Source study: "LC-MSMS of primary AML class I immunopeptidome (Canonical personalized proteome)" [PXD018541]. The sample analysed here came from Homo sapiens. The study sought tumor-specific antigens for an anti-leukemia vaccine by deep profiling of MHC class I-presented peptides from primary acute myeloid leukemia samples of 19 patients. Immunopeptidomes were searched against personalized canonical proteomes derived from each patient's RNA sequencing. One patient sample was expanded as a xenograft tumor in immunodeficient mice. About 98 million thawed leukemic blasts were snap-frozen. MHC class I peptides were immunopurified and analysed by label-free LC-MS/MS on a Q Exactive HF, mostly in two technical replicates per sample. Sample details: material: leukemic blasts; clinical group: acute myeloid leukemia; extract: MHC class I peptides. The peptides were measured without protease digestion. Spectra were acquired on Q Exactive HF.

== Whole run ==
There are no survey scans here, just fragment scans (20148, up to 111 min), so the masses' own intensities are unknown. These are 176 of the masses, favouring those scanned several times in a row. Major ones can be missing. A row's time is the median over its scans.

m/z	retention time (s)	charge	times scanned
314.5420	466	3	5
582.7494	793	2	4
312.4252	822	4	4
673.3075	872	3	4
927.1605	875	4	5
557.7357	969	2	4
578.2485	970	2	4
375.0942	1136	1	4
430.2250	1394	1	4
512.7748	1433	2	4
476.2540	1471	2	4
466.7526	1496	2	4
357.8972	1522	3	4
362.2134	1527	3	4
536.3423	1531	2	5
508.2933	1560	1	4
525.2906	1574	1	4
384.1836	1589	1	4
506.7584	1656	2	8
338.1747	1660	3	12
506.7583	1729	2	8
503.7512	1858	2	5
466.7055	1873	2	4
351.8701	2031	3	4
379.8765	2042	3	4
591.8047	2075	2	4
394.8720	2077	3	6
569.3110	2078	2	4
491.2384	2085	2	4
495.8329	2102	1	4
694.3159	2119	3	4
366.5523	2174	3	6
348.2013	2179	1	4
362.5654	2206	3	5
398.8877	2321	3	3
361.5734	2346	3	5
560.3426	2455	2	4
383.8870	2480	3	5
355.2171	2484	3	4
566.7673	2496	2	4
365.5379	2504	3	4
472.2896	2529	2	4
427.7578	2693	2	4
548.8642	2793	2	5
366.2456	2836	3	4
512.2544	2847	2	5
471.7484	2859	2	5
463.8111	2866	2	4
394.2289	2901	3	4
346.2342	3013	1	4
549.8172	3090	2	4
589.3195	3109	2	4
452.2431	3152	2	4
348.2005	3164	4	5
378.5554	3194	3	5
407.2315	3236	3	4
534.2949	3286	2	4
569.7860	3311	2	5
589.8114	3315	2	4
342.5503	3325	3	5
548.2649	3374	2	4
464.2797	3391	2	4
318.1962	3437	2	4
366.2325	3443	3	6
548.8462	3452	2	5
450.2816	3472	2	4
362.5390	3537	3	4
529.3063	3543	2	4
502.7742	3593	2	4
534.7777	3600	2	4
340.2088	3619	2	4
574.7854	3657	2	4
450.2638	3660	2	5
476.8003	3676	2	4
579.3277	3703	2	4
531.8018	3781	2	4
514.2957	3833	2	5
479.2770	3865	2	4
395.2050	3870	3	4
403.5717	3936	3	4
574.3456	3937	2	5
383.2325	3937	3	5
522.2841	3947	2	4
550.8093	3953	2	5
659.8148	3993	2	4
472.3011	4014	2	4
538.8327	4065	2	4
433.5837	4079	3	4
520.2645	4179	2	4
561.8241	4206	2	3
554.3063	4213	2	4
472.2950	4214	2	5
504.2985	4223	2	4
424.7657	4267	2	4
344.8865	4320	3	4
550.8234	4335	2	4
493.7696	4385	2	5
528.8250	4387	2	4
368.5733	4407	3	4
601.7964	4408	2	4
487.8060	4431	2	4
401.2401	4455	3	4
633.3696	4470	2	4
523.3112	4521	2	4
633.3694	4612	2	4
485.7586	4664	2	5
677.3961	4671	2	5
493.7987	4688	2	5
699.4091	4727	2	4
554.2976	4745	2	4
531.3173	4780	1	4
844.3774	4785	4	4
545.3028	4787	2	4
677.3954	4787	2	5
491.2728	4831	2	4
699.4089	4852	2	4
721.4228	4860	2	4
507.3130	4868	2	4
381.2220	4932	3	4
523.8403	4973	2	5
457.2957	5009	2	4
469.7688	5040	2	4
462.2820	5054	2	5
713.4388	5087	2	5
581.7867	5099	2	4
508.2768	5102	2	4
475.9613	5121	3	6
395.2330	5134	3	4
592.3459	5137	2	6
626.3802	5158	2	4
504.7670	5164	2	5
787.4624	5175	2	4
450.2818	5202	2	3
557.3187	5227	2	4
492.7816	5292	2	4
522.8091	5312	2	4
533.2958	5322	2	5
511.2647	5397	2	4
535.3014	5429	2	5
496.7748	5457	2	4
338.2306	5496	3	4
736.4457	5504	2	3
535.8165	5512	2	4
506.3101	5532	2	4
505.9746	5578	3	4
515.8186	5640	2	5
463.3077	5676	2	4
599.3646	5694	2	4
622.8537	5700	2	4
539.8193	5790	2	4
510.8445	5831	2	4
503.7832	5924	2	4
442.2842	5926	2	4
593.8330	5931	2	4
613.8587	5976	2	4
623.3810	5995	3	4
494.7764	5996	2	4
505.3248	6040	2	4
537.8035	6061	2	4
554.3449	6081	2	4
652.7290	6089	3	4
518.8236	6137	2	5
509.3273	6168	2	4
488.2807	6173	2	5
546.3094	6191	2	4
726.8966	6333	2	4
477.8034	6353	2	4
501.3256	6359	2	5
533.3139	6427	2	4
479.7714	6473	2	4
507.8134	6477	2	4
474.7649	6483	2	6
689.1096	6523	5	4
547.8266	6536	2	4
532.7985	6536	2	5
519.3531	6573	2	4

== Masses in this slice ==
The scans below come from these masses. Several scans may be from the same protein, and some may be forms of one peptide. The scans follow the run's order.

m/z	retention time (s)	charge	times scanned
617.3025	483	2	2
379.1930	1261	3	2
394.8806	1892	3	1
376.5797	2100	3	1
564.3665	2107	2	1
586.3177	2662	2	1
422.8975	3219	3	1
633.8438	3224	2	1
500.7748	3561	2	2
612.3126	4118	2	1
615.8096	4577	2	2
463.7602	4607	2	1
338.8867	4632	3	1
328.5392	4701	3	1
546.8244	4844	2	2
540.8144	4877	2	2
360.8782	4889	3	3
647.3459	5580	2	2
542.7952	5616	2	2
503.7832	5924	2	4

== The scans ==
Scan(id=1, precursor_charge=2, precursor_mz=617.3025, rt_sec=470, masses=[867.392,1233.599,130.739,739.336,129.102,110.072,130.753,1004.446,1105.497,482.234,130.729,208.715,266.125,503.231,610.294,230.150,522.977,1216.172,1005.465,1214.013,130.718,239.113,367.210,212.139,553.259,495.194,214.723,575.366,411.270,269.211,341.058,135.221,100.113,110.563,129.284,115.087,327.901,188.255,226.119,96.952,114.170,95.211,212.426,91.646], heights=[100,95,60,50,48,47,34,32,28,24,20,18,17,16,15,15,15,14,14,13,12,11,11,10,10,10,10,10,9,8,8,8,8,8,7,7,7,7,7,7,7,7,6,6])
Proposed peptide: KTHQEQGRSY, almost certain
Peak labels: 110.072 -> H immonium | 212.139 -> b2-H2O | 230.150 -> b2 | 367.210 -> b3 | 482.234 -> y4 | 553.259 -> y9++ | 610.294 -> y5 | 739.336 -> y6 | 867.392 -> y7 | 1004.446 -> y8 | 1105.497 -> y9 | 1233.599 -> p

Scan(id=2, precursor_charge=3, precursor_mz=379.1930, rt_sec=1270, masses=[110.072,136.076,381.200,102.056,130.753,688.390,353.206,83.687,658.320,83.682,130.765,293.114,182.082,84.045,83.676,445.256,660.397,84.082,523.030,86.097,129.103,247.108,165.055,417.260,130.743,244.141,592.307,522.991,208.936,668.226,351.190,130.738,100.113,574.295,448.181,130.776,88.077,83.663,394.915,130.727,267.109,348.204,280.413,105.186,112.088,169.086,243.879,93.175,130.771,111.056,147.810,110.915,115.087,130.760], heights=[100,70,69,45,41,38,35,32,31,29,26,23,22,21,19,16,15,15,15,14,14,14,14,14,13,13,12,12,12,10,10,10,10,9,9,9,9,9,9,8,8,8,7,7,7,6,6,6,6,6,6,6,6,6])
Proposed peptide: RSHPPLHEY, almost certain
Peak labels: 84.045 -> E-H2O immonium | 86.097 -> L/I immonium | 102.056 -> E immonium | 110.072 -> H immonium | 112.088 -> R-NH3 immonium | 136.076 -> Y immonium | 182.082 -> y1 | 244.141 -> b2 | 267.109 -> internal HE | 293.114 -> y2-H2O | 348.204 -> internal PLH | 353.206 -> a3 | 381.200 -> b3 | 445.256 -> internal HPPL | 448.181 -> y3 | 658.320 -> y5 | 660.397 -> a6 | 688.390 -> b6

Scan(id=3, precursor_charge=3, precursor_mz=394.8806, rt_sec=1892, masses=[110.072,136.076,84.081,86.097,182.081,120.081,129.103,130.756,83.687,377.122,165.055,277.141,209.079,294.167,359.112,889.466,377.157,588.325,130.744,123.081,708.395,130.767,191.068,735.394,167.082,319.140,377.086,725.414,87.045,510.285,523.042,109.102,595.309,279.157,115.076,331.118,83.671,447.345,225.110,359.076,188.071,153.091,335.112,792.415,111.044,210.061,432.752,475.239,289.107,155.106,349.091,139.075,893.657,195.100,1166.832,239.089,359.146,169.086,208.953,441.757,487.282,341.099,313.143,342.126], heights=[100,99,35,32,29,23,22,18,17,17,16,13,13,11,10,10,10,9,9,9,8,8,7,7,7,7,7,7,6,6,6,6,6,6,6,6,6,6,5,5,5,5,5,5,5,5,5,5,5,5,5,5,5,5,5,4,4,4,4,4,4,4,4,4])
Proposed peptide: HRPGFLRHY, almost certain
Peak labels: 86.097 -> L/I immonium | 110.072 -> H immonium | 120.081 -> F immonium | 136.076 -> Y immonium | 139.075 -> b2-NH3++ | 182.081 -> y1 | 277.141 -> b2-NH3 | 294.167 -> b2 | 319.140 -> y2 | 432.752 -> b7++ | 475.239 -> y3 | 588.325 -> y4 | 595.309 -> b5 | 708.395 -> b6 | 735.394 -> y5 | 792.415 -> y6 | 889.466 -> y7

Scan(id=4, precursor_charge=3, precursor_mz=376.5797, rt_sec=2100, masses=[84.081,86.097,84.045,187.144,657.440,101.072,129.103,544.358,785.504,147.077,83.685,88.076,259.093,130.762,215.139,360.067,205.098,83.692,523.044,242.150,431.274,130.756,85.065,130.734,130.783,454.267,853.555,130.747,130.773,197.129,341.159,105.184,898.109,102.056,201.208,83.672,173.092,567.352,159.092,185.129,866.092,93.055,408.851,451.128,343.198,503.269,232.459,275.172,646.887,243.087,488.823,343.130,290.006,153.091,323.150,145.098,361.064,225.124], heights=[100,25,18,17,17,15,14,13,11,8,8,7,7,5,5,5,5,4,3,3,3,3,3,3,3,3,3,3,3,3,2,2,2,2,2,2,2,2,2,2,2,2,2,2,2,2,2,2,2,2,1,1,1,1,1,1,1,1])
Proposed peptide: KTLQLLRKQ, almost certain
Peak labels: 84.045 -> Q-NH3 immonium | 84.081 -> K-NH3 immonium | 86.097 -> L/I immonium | 101.072 -> Q immonium | 147.077 -> y1 | 275.172 -> y2 | 343.198 -> internal TLQ | 431.274 -> y3 | 454.267 -> b4-NH3 | 544.358 -> y4 | 567.352 -> b5-NH3 | 657.440 -> y5 | 785.504 -> y6

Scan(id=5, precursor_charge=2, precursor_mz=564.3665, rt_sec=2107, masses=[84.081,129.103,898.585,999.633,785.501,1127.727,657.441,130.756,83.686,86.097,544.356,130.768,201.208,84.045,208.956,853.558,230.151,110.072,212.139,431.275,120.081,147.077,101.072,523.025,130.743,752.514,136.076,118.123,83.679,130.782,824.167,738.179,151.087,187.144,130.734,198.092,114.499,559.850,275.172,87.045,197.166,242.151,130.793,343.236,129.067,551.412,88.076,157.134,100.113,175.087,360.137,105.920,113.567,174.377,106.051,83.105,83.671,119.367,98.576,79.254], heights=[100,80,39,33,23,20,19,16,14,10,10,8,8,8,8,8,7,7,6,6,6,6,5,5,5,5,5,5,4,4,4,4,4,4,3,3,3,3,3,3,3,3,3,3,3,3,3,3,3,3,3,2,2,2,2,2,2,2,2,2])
Same neutral mass as scan 4, in a different charge state and at about the same time. The peaks in common include that scan's y1, y2, y3, y4, y5 and y6.
Proposed peptide: KTLQLLRKQ, almost certain
Peak labels: 84.045 -> Q-NH3 immonium | 84.081 -> K-NH3 immonium | 86.097 -> L/I immonium | 101.072 -> Q immonium | 129.067 -> y1-H2O | 147.077 -> y1 | 212.139 -> b2-H2O | 230.151 -> b2 | 275.172 -> y2 | 343.236 -> b3 | 431.275 -> y3 | 544.356 -> y4 | 657.441 -> y5 | 785.501 -> y6 | 853.558 -> b7 | 898.585 -> y7 | 999.633 -> y8 | 1127.727 -> p

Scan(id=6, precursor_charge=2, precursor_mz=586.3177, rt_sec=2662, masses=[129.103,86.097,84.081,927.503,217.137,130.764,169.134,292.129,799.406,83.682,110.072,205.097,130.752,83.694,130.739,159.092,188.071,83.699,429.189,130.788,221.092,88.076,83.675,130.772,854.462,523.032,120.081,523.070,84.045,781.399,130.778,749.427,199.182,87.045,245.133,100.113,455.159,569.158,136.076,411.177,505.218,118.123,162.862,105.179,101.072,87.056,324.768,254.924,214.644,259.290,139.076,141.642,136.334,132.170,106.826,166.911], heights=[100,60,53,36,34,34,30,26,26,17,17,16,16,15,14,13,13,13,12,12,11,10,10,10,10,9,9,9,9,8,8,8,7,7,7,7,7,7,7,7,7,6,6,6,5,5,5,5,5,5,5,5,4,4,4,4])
Proposed peptide: LMKKLEHSW, almost certain
Peak labels: 84.045 -> E-H2O immonium | 84.081 -> K-NH3 immonium | 86.097 -> L/I immonium | 110.072 -> H immonium | 159.092 -> W immonium | 205.097 -> y1 | 217.137 -> a2 | 245.133 -> b2 | 292.129 -> y2 | 411.177 -> y3-H2O | 429.189 -> y3 | 781.399 -> y6-H2O | 799.406 -> y6 | 927.503 -> y7

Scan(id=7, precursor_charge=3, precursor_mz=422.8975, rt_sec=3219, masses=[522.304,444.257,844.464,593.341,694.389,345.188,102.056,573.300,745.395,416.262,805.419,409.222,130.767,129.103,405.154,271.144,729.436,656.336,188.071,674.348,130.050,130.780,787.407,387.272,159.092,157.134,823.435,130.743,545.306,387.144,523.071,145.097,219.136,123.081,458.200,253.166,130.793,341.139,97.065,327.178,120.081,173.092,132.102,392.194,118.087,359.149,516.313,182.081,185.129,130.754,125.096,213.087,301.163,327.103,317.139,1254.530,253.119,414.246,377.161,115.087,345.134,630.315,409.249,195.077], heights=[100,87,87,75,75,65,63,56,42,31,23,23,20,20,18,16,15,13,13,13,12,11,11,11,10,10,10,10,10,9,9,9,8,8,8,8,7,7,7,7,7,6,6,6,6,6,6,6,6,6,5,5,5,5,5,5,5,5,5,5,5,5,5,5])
Proposed peptide: RTSVETALRAY, almost certain
Peak labels: 102.056 -> E immonium | 145.097 -> internal TA-CO | 157.134 -> internal AL-CO | 173.092 -> internal TA | 182.081 -> y1 | 185.129 -> internal AL | 253.119 -> y2 | 327.178 -> b3-H2O | 345.188 -> b3 | 392.194 -> y3-NH3 | 409.222 -> y3 | 416.262 -> a4 | 444.257 -> b4 | 522.304 -> y4 | 545.306 -> a5 | 573.300 -> b5 | 593.341 -> y5 | 656.336 -> b6-H2O | 674.348 -> b6 | 694.389 -> y6 | 805.419 -> y7-H2O | 823.435 -> y7

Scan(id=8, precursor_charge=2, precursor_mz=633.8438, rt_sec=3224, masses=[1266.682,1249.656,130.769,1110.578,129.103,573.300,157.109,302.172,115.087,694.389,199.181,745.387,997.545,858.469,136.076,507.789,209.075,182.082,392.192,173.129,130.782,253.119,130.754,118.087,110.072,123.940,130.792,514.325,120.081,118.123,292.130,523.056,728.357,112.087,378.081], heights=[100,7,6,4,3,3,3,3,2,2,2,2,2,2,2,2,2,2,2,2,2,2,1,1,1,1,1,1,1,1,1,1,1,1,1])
Same neutral mass as scan 7, at another charge and at about the same time. Recurring here: that scan's b5, y1, y2 and y6.
Proposed peptide: RTSVETALRAY, highly likely
Peak labels: 112.087 -> R-NH3 immonium | 136.076 -> Y immonium | 182.082 -> y1 | 253.119 -> y2 | 392.192 -> y3-NH3 | 507.789 -> b9++ | 573.300 -> b5 | 694.389 -> y6 | 728.357 -> b7-NH3 | 745.387 -> b7 | 858.469 -> b8 | 997.545 -> b9-NH3 | 1110.578 -> y10 | 1266.682 -> p

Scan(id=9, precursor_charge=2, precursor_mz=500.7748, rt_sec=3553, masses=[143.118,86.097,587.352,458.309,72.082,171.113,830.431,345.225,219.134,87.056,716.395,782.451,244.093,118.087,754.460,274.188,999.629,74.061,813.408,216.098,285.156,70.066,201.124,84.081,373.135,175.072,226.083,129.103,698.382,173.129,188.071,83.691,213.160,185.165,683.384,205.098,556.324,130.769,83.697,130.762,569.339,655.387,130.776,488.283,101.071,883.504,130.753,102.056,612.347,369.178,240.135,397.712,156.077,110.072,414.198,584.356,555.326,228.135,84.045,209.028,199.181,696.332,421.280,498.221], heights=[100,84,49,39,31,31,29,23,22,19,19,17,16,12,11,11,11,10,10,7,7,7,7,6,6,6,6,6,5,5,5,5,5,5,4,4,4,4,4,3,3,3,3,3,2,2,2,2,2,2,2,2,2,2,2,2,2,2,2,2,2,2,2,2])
Proposed peptide: GLNEEIARV, almost certain
Peak labels: 72.082 -> V immonium | 84.045 -> E-H2O immonium | 86.097 -> L/I immonium | 87.056 -> N immonium | 102.056 -> E immonium | 118.087 -> y1 | 143.118 -> a2 | 171.113 -> b2 | 216.098 -> internal NE-CO | 226.083 -> internal NE-H2O | 228.135 -> internal LN | 244.093 -> internal NE | 274.188 -> y2 | 285.156 -> b3 | 345.225 -> y3 | 373.135 -> internal NEE | 414.198 -> b4 | 458.309 -> y4 | 569.339 -> y5-H2O | 587.352 -> y5 | 698.382 -> y6-H2O | 716.395 -> y6 | 813.408 -> y7-NH3 | 830.431 -> y7
Likely co-fragmented peptide: GLIDRQVTV [z=2] - 219.134 -> y2 | 555.326 -> b5 | 683.384 -> b6 | 782.451 -> b7 | 883.504 -> b8

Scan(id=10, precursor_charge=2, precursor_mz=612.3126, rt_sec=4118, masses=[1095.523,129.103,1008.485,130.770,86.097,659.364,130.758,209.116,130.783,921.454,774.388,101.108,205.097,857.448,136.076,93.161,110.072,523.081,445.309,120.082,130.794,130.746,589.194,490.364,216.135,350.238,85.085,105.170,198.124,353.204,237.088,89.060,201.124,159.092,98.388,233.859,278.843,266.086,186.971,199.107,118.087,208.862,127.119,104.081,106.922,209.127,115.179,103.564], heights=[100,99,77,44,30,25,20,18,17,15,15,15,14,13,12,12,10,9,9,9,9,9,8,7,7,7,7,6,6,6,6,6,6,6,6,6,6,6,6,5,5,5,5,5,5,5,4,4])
Proposed peptide: KSSFDNIRAW, almost certain
Peak labels: 86.097 -> L/I immonium | 101.108 -> a1 | 120.082 -> F immonium | 159.092 -> W immonium | 198.124 -> b2-H2O | 199.107 -> b2-NH3 | 205.097 -> y1 | 216.135 -> b2 | 659.364 -> y5 | 774.388 -> y6 | 921.454 -> y7 | 1008.485 -> y8 | 1095.523 -> y9

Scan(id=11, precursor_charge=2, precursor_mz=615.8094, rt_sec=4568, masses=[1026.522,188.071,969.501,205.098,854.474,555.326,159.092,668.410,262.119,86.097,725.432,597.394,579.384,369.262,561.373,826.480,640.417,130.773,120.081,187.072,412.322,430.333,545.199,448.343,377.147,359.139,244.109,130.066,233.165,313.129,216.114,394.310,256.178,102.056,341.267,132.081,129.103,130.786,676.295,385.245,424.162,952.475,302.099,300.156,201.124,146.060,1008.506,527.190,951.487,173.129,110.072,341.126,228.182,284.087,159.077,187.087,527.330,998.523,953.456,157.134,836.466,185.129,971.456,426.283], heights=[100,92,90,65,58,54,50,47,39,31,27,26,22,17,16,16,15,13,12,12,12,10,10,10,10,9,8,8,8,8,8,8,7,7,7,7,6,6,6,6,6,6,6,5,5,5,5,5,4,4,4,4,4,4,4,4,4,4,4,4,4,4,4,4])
Proposed peptide: RVIGELGEDGW, almost certain
Peak labels: 86.097 -> L/I immonium | 102.056 -> E immonium | 159.077 -> internal GE-CO | 159.092 -> W immonium | 187.072 -> internal GE | 187.087 -> y1-H2O | 205.098 -> y1 | 228.182 -> a2 | 244.109 -> y2-H2O | 256.178 -> b2 | 262.119 -> y2 | 284.087 -> internal GED-H2O | 300.156 -> internal IGE | 302.099 -> internal GED | 341.267 -> a3 | 359.139 -> y3-H2O | 369.262 -> b3 | 377.147 -> y3 | 426.283 -> b4 | 527.330 -> a5 | 545.199 -> y5-H2O | 555.326 -> b5 | 640.417 -> a6 | 668.410 -> b6 | 676.295 -> y6 | 725.432 -> b7 | 826.480 -> a8 | 836.466 -> b8-H2O | 854.474 -> b8 | 951.487 -> b9-H2O | 952.475 -> b9-NH3 | 969.501 -> b9 | 998.523 -> a10 | 1008.506 -> b10-H2O | 1026.522 -> b10

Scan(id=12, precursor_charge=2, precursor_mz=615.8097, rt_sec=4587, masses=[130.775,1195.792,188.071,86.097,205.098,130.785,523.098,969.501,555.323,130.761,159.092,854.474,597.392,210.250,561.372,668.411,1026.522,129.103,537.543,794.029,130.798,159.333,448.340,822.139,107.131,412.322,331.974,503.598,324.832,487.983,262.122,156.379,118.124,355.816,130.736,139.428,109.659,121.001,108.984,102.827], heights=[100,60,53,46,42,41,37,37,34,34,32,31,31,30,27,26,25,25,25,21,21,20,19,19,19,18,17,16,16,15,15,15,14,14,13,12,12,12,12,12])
The same precursor as scan 11 and at about the same time. The peaks in common include that scan's b5, b6, b8, b9, b10, y1 and y2.
Proposed peptide: RVIGELGEDGW, almost certain
Peak labels: 86.097 -> L/I immonium | 159.092 -> W immonium | 205.098 -> y1 | 262.122 -> y2 | 555.323 -> b5 | 668.411 -> b6 | 854.474 -> b8 | 969.501 -> b9 | 1026.522 -> b10

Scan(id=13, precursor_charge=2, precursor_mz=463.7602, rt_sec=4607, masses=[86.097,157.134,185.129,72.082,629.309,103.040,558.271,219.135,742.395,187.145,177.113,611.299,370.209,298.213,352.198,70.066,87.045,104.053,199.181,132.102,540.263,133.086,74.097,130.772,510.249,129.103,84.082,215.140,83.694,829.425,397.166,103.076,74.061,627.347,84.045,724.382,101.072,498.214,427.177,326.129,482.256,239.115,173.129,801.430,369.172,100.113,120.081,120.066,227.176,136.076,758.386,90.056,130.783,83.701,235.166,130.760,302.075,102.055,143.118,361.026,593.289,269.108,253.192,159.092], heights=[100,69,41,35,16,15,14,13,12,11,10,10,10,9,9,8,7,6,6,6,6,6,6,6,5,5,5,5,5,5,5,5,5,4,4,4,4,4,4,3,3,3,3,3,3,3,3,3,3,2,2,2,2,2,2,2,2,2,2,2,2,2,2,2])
Proposed peptide: ALLAGMHTL, almost certain
Peak labels: 74.061 -> T immonium | 86.097 -> L/I immonium | 104.053 -> M immonium | 132.102 -> y1 | 157.134 -> a2 | 185.129 -> b2 | 199.181 -> internal LL-CO | 215.140 -> y2-H2O | 227.176 -> internal LL | 239.115 -> internal HT | 269.108 -> internal MH | 298.213 -> b3 | 326.129 -> internal GMH | 352.198 -> y3-H2O | 370.209 -> y3 | 397.166 -> internal AGMH | 427.177 -> internal GMHT | 540.263 -> y5-H2O | 558.271 -> y5 | 611.299 -> y6-H2O | 629.309 -> y6 | 724.382 -> y7-H2O | 742.395 -> y7

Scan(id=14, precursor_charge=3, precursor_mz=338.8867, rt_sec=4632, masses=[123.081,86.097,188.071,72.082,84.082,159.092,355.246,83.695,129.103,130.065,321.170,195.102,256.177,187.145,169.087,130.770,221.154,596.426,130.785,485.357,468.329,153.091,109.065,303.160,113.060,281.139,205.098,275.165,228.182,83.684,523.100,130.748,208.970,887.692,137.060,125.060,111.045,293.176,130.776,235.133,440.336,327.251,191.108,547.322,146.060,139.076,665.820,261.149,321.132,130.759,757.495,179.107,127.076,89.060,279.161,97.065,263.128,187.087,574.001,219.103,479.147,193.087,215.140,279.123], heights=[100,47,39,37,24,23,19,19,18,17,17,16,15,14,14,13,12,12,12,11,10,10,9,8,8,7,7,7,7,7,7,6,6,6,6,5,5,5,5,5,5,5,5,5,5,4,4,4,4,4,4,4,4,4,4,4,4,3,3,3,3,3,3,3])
Proposed peptide: RVVLKTLW, almost certain
Peak labels: 72.082 -> V immonium | 84.082 -> K-NH3 immonium | 86.097 -> L/I immonium | 159.092 -> W immonium | 187.087 -> y1-H2O | 205.098 -> y1 | 228.182 -> a2 | 256.177 -> b2 | 327.251 -> a3 | 355.246 -> b3 | 440.336 -> a4 | 468.329 -> b4 | 547.322 -> y4 | 596.426 -> b5

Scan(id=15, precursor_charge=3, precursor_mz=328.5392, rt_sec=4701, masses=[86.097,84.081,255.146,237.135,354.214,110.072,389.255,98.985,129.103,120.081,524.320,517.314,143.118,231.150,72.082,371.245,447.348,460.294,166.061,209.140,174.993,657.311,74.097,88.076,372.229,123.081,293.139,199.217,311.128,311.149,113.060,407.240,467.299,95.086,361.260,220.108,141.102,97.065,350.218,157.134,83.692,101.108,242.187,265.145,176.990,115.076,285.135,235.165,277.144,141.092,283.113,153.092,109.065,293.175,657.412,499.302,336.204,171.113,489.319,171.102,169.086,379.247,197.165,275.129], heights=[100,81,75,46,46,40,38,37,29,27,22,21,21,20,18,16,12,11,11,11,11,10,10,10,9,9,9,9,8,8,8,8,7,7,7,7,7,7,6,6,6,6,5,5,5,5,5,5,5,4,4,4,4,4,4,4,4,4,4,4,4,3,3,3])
Proposed peptide: KLFAGLVHV, almost certain
Peak labels: 72.082 -> V immonium | 84.081 -> K-NH3 immonium | 86.097 -> L/I immonium | 101.108 -> a1 | 110.072 -> H immonium | 120.081 -> F immonium | 143.118 -> internal GL-CO | 171.113 -> internal GL | 237.135 -> y2-H2O | 242.187 -> b2 | 255.146 -> y2 | 336.204 -> y3-H2O | 350.218 -> internal LVH | 354.214 -> y3 | 361.260 -> a3 | 371.245 -> b3-H2O | 372.229 -> b3-NH3 | 389.255 -> b3 | 407.240 -> internal GLVH | 460.294 -> b4 | 467.299 -> y4 | 489.319 -> a5 | 499.302 -> b5-H2O | 517.314 -> b5 | 524.320 -> y5

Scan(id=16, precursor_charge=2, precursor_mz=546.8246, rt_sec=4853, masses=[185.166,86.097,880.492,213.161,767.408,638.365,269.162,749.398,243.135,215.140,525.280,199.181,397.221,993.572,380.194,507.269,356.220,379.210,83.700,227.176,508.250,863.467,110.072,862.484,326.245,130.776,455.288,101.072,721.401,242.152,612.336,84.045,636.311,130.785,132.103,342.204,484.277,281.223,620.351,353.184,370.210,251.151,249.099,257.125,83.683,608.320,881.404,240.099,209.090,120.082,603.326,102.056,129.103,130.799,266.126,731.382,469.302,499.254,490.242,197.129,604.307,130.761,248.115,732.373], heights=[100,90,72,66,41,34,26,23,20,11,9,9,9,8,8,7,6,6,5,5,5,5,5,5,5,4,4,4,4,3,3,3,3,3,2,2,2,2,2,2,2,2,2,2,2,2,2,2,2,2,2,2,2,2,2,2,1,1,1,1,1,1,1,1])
Proposed peptide: VLLELQQHL, almost certain
Peak labels: 84.045 -> E-H2O immonium | 86.097 -> L/I immonium | 101.072 -> Q immonium | 102.056 -> E immonium | 110.072 -> H immonium | 132.103 -> y1 | 185.166 -> a2 | 199.181 -> internal LL-CO | 213.161 -> b2 | 215.140 -> internal LE-CO | 227.176 -> internal LL | 242.152 -> internal LQ | 243.135 -> internal LE | 251.151 -> y2-H2O | 257.125 -> internal QQ | 266.126 -> internal QH | 269.162 -> y2 | 326.245 -> b3 | 356.220 -> internal LLE | 370.210 -> internal LQQ | 379.210 -> y3-H2O | 380.194 -> y3-NH3 | 397.221 -> y3 | 455.288 -> b4 | 469.302 -> internal LLEL | 484.277 -> internal LELQ | 499.254 -> internal ELQQ | 507.269 -> y4-H2O | 508.250 -> y4-NH3 | 525.280 -> y4 | 638.365 -> y5 | 749.398 -> y6-H2O | 767.408 -> y6 | 862.484 -> y7-H2O | 863.467 -> y7-NH3 | 880.492 -> y7 | 993.572 -> y8

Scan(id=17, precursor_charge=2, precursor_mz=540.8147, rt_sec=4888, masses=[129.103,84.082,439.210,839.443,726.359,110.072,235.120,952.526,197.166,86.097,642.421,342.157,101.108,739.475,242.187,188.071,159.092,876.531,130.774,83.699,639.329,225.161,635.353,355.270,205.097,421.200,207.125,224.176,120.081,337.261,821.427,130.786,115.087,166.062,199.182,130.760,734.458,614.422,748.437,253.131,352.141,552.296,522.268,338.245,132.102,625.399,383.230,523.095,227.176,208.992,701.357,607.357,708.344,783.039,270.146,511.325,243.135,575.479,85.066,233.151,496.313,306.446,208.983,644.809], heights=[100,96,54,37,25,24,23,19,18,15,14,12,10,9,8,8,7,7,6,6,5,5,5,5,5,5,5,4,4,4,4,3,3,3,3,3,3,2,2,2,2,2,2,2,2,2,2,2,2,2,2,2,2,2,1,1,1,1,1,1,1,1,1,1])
Proposed peptide: KLLSSLPHW, almost certain
Peak labels: 84.082 -> K-NH3 immonium | 86.097 -> L/I immonium | 101.108 -> a1 | 110.072 -> H immonium | 159.092 -> W immonium | 199.182 -> internal LL-CO | 205.097 -> y1 | 207.125 -> internal PH-CO | 224.176 -> b2-H2O | 225.161 -> b2-NH3 | 227.176 -> internal LL | 235.120 -> internal PH | 242.187 -> b2 | 337.261 -> b3-H2O | 338.245 -> b3-NH3 | 342.157 -> y2 | 355.270 -> b3 | 421.200 -> y3-H2O | 439.210 -> y3 | 511.325 -> b5-H2O | 552.296 -> y4 | 614.422 -> a6 | 625.399 -> b6-NH3 | 639.329 -> y5 | 642.421 -> b6 | 708.344 -> y6-H2O | 726.359 -> y6 | 739.475 -> b7 | 821.427 -> y7-H2O | 839.443 -> y7 | 876.531 -> b8 | 952.526 -> y8

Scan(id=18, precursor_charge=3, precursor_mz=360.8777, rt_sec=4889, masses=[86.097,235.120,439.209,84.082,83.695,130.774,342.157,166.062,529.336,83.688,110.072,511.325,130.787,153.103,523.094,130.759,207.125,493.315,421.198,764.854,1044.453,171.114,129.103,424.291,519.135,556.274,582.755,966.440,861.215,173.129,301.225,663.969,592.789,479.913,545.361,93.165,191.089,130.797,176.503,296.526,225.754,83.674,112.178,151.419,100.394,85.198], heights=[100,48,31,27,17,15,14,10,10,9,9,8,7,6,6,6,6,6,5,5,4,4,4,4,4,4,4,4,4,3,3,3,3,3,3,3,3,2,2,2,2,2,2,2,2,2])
Proposed peptide: KLLSSLPHW, highly likely
Peak labels: 84.082 -> K-NH3 immonium | 86.097 -> L/I immonium | 110.072 -> H immonium | 207.125 -> internal PH-CO | 235.120 -> internal PH | 342.157 -> y2 | 421.198 -> y3-H2O | 424.291 -> b4-H2O | 439.209 -> y3 | 511.325 -> b5-H2O | 529.336 -> b5

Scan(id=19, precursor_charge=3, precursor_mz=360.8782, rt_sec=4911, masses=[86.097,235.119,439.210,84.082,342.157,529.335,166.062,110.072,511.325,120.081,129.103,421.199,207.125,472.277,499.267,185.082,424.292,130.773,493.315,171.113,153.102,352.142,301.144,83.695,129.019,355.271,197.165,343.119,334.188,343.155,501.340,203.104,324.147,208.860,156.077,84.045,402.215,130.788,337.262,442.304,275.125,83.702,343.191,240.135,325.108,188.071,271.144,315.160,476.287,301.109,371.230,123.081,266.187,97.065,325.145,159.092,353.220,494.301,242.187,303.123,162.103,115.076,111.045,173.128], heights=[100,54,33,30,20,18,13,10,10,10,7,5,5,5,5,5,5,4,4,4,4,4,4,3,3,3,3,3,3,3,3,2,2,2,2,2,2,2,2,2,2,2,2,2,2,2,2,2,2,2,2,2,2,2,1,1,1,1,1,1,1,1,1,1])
Same precursor as scan 18 and at about the same time. Recurring here: that scan's b5, y2 and y3.
Proposed peptide: KLLSSLPHW, almost certain
Peak labels: 84.082 -> K-NH3 immonium | 86.097 -> L/I immonium | 110.072 -> H immonium | 159.092 -> W immonium | 207.125 -> internal PH-CO | 235.119 -> internal PH | 242.187 -> b2 | 324.147 -> y2-H2O | 337.262 -> b3-H2O | 342.157 -> y2 | 355.271 -> b3 | 421.199 -> y3-H2O | 424.292 -> b4-H2O | 439.210 -> y3 | 442.304 -> b4 | 501.340 -> a5 | 511.325 -> b5-H2O | 529.335 -> b5

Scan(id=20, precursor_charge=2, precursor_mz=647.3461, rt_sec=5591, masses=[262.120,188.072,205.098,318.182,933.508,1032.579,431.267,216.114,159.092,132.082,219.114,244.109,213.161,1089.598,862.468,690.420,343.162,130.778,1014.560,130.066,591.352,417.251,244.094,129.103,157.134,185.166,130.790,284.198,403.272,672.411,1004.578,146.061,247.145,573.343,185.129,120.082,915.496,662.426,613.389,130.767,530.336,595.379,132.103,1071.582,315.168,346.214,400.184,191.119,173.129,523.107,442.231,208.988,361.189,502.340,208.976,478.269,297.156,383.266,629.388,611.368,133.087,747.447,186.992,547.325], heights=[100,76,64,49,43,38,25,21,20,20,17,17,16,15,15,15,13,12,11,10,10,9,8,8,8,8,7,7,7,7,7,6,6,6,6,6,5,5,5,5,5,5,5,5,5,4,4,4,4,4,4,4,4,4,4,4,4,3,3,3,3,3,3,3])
Proposed peptide: KTFTIVGDAVGW, almost certain
Peak labels: 120.082 -> F immonium | 159.092 -> W immonium | 185.166 -> internal IV-CO | 205.098 -> y1 | 213.161 -> internal IV | 244.094 -> internal GDA | 244.109 -> y2-H2O | 262.120 -> y2 | 343.162 -> internal VGDA | 361.189 -> y3 | 478.269 -> b4 | 573.343 -> b5-H2O | 591.352 -> b5 | 662.426 -> a6 | 672.411 -> b6-H2O | 690.420 -> b6 | 747.447 -> b7 | 862.468 -> b8 | 915.496 -> b9-H2O | 933.508 -> b9 | 1004.578 -> a10 | 1014.560 -> b10-H2O | 1032.579 -> b10 | 1071.582 -> b11-H2O | 1089.598 -> b11

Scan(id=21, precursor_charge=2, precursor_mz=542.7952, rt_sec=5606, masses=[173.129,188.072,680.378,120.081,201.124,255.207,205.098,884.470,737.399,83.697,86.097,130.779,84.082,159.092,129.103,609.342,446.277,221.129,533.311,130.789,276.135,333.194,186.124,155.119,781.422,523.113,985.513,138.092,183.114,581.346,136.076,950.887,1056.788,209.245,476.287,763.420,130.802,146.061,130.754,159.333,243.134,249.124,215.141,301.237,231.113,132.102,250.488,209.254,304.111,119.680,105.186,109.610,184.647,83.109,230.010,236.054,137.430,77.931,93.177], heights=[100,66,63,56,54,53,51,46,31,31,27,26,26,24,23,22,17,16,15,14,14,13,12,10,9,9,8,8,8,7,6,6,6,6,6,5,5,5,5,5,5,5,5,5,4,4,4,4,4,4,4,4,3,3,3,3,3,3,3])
Proposed peptide: VTFGKLYAW, almost certain
Peak labels: 84.082 -> K-NH3 immonium | 86.097 -> L/I immonium | 120.081 -> F immonium | 136.076 -> Y immonium | 159.092 -> W immonium | 173.129 -> a2 | 183.114 -> b2-H2O | 186.124 -> internal GK | 201.124 -> b2 | 205.098 -> y1 | 221.129 -> internal TF-CO | 231.113 -> internal TF-H2O | 249.124 -> internal TF | 276.135 -> y2 | 333.194 -> internal FGK | 446.277 -> internal FGKL | 476.287 -> internal KLYA | 533.311 -> b5 | 680.378 -> y5 | 737.399 -> y6 | 884.470 -> y7 | 985.513 -> y8

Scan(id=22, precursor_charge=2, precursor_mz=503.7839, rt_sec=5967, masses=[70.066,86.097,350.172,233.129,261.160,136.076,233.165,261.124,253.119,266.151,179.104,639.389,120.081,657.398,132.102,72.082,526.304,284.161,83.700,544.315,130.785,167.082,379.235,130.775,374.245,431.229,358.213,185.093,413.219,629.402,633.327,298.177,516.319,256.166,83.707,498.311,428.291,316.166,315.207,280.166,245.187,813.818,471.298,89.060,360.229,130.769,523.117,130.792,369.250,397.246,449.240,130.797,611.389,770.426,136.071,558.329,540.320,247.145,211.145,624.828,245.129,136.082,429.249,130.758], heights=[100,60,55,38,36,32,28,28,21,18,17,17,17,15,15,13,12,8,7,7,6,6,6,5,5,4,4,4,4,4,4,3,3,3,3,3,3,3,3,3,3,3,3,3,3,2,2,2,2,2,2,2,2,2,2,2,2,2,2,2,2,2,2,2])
Proposed peptide: FLLPSVPYA, almost certain
Peak labels: 70.066 -> P immonium | 72.082 -> V immonium | 86.097 -> L/I immonium | 120.081 -> F immonium | 136.076 -> Y immonium | 167.082 -> internal PS-H2O | 185.093 -> internal PS | 211.145 -> internal LP | 233.129 -> internal PY-CO | 233.165 -> a2 | 253.119 -> y2 | 261.124 -> internal PY | 261.160 -> b2 | 266.151 -> internal PSV-H2O | 280.166 -> internal LPS-H2O | 284.161 -> internal PSV | 298.177 -> internal LPS | 350.172 -> y3 | 374.245 -> b3 | 397.246 -> internal LPSV | 431.229 -> y4-H2O | 449.240 -> y4 | 471.298 -> b4 | 540.320 -> b5-H2O | 558.329 -> b5 | 629.402 -> a6 | 633.327 -> y6 | 639.389 -> b6-H2O | 657.398 -> b6

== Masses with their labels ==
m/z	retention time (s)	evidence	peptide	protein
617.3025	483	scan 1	KTHQEQGRSY	HERC2P3 (or a close relative)
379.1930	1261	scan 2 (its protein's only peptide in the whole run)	RSHPPLHEY	TGFBRAP1 (rests on one peptide)
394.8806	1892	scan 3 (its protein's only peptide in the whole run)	HRPGFLRHY	ZNF264 (rests on one peptide)
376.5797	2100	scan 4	KTLQLLRKQ	STAT5A (or a close relative)
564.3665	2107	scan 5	KTLQLLRKQ	STAT5A (or a close relative)
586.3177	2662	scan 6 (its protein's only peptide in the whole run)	LMKKLEHSW	PIP5K1B (rests on one peptide)
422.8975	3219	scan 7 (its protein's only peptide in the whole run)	RTSVETALRAY	CAPZA2 (rests on one peptide)
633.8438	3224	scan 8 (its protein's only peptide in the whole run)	RTSVETALRAY	CAPZA2 (rests on one peptide)
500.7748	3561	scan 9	GLNEEIARV	NDC80
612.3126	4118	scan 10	KSSFDNIRAW	RAB37
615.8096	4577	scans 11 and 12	RVIGELGEDGW	HERC2P3 (or a close relative)
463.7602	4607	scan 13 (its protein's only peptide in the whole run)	ALLAGMHTL	COMMD5 (rests on one peptide)
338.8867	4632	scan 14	RVVLKTLW	BRD4
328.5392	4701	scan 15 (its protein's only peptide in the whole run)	KLFAGLVHV	CRYL1 (rests on one peptide)
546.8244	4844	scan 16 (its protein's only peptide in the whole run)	VLLELQQHL	CREB3L2 (rests on one peptide)
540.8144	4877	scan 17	KLLSSLPHW	HERC2P3
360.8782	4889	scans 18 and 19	KLLSSLPHW	HERC2P3
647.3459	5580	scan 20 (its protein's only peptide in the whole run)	KTFTIVGDAVGW	DEPTOR (rests on one peptide)
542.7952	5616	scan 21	VTFGKLYAW	HERC2P3 (or a close relative)
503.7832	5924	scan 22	FLLPSVPYA	HERC2P3

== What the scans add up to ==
- Scans 1, 11, 12, 17, 18, 19, 21 and 22: 5 peptides of Putative HERC2-like protein 3 (HERC2P3, Q9BVR0). These scans cover residues 220-229, 262-270, 411-419, 458-466 and 621-631 of its 1158 residues. 3 of the peptides could also come from a close relative.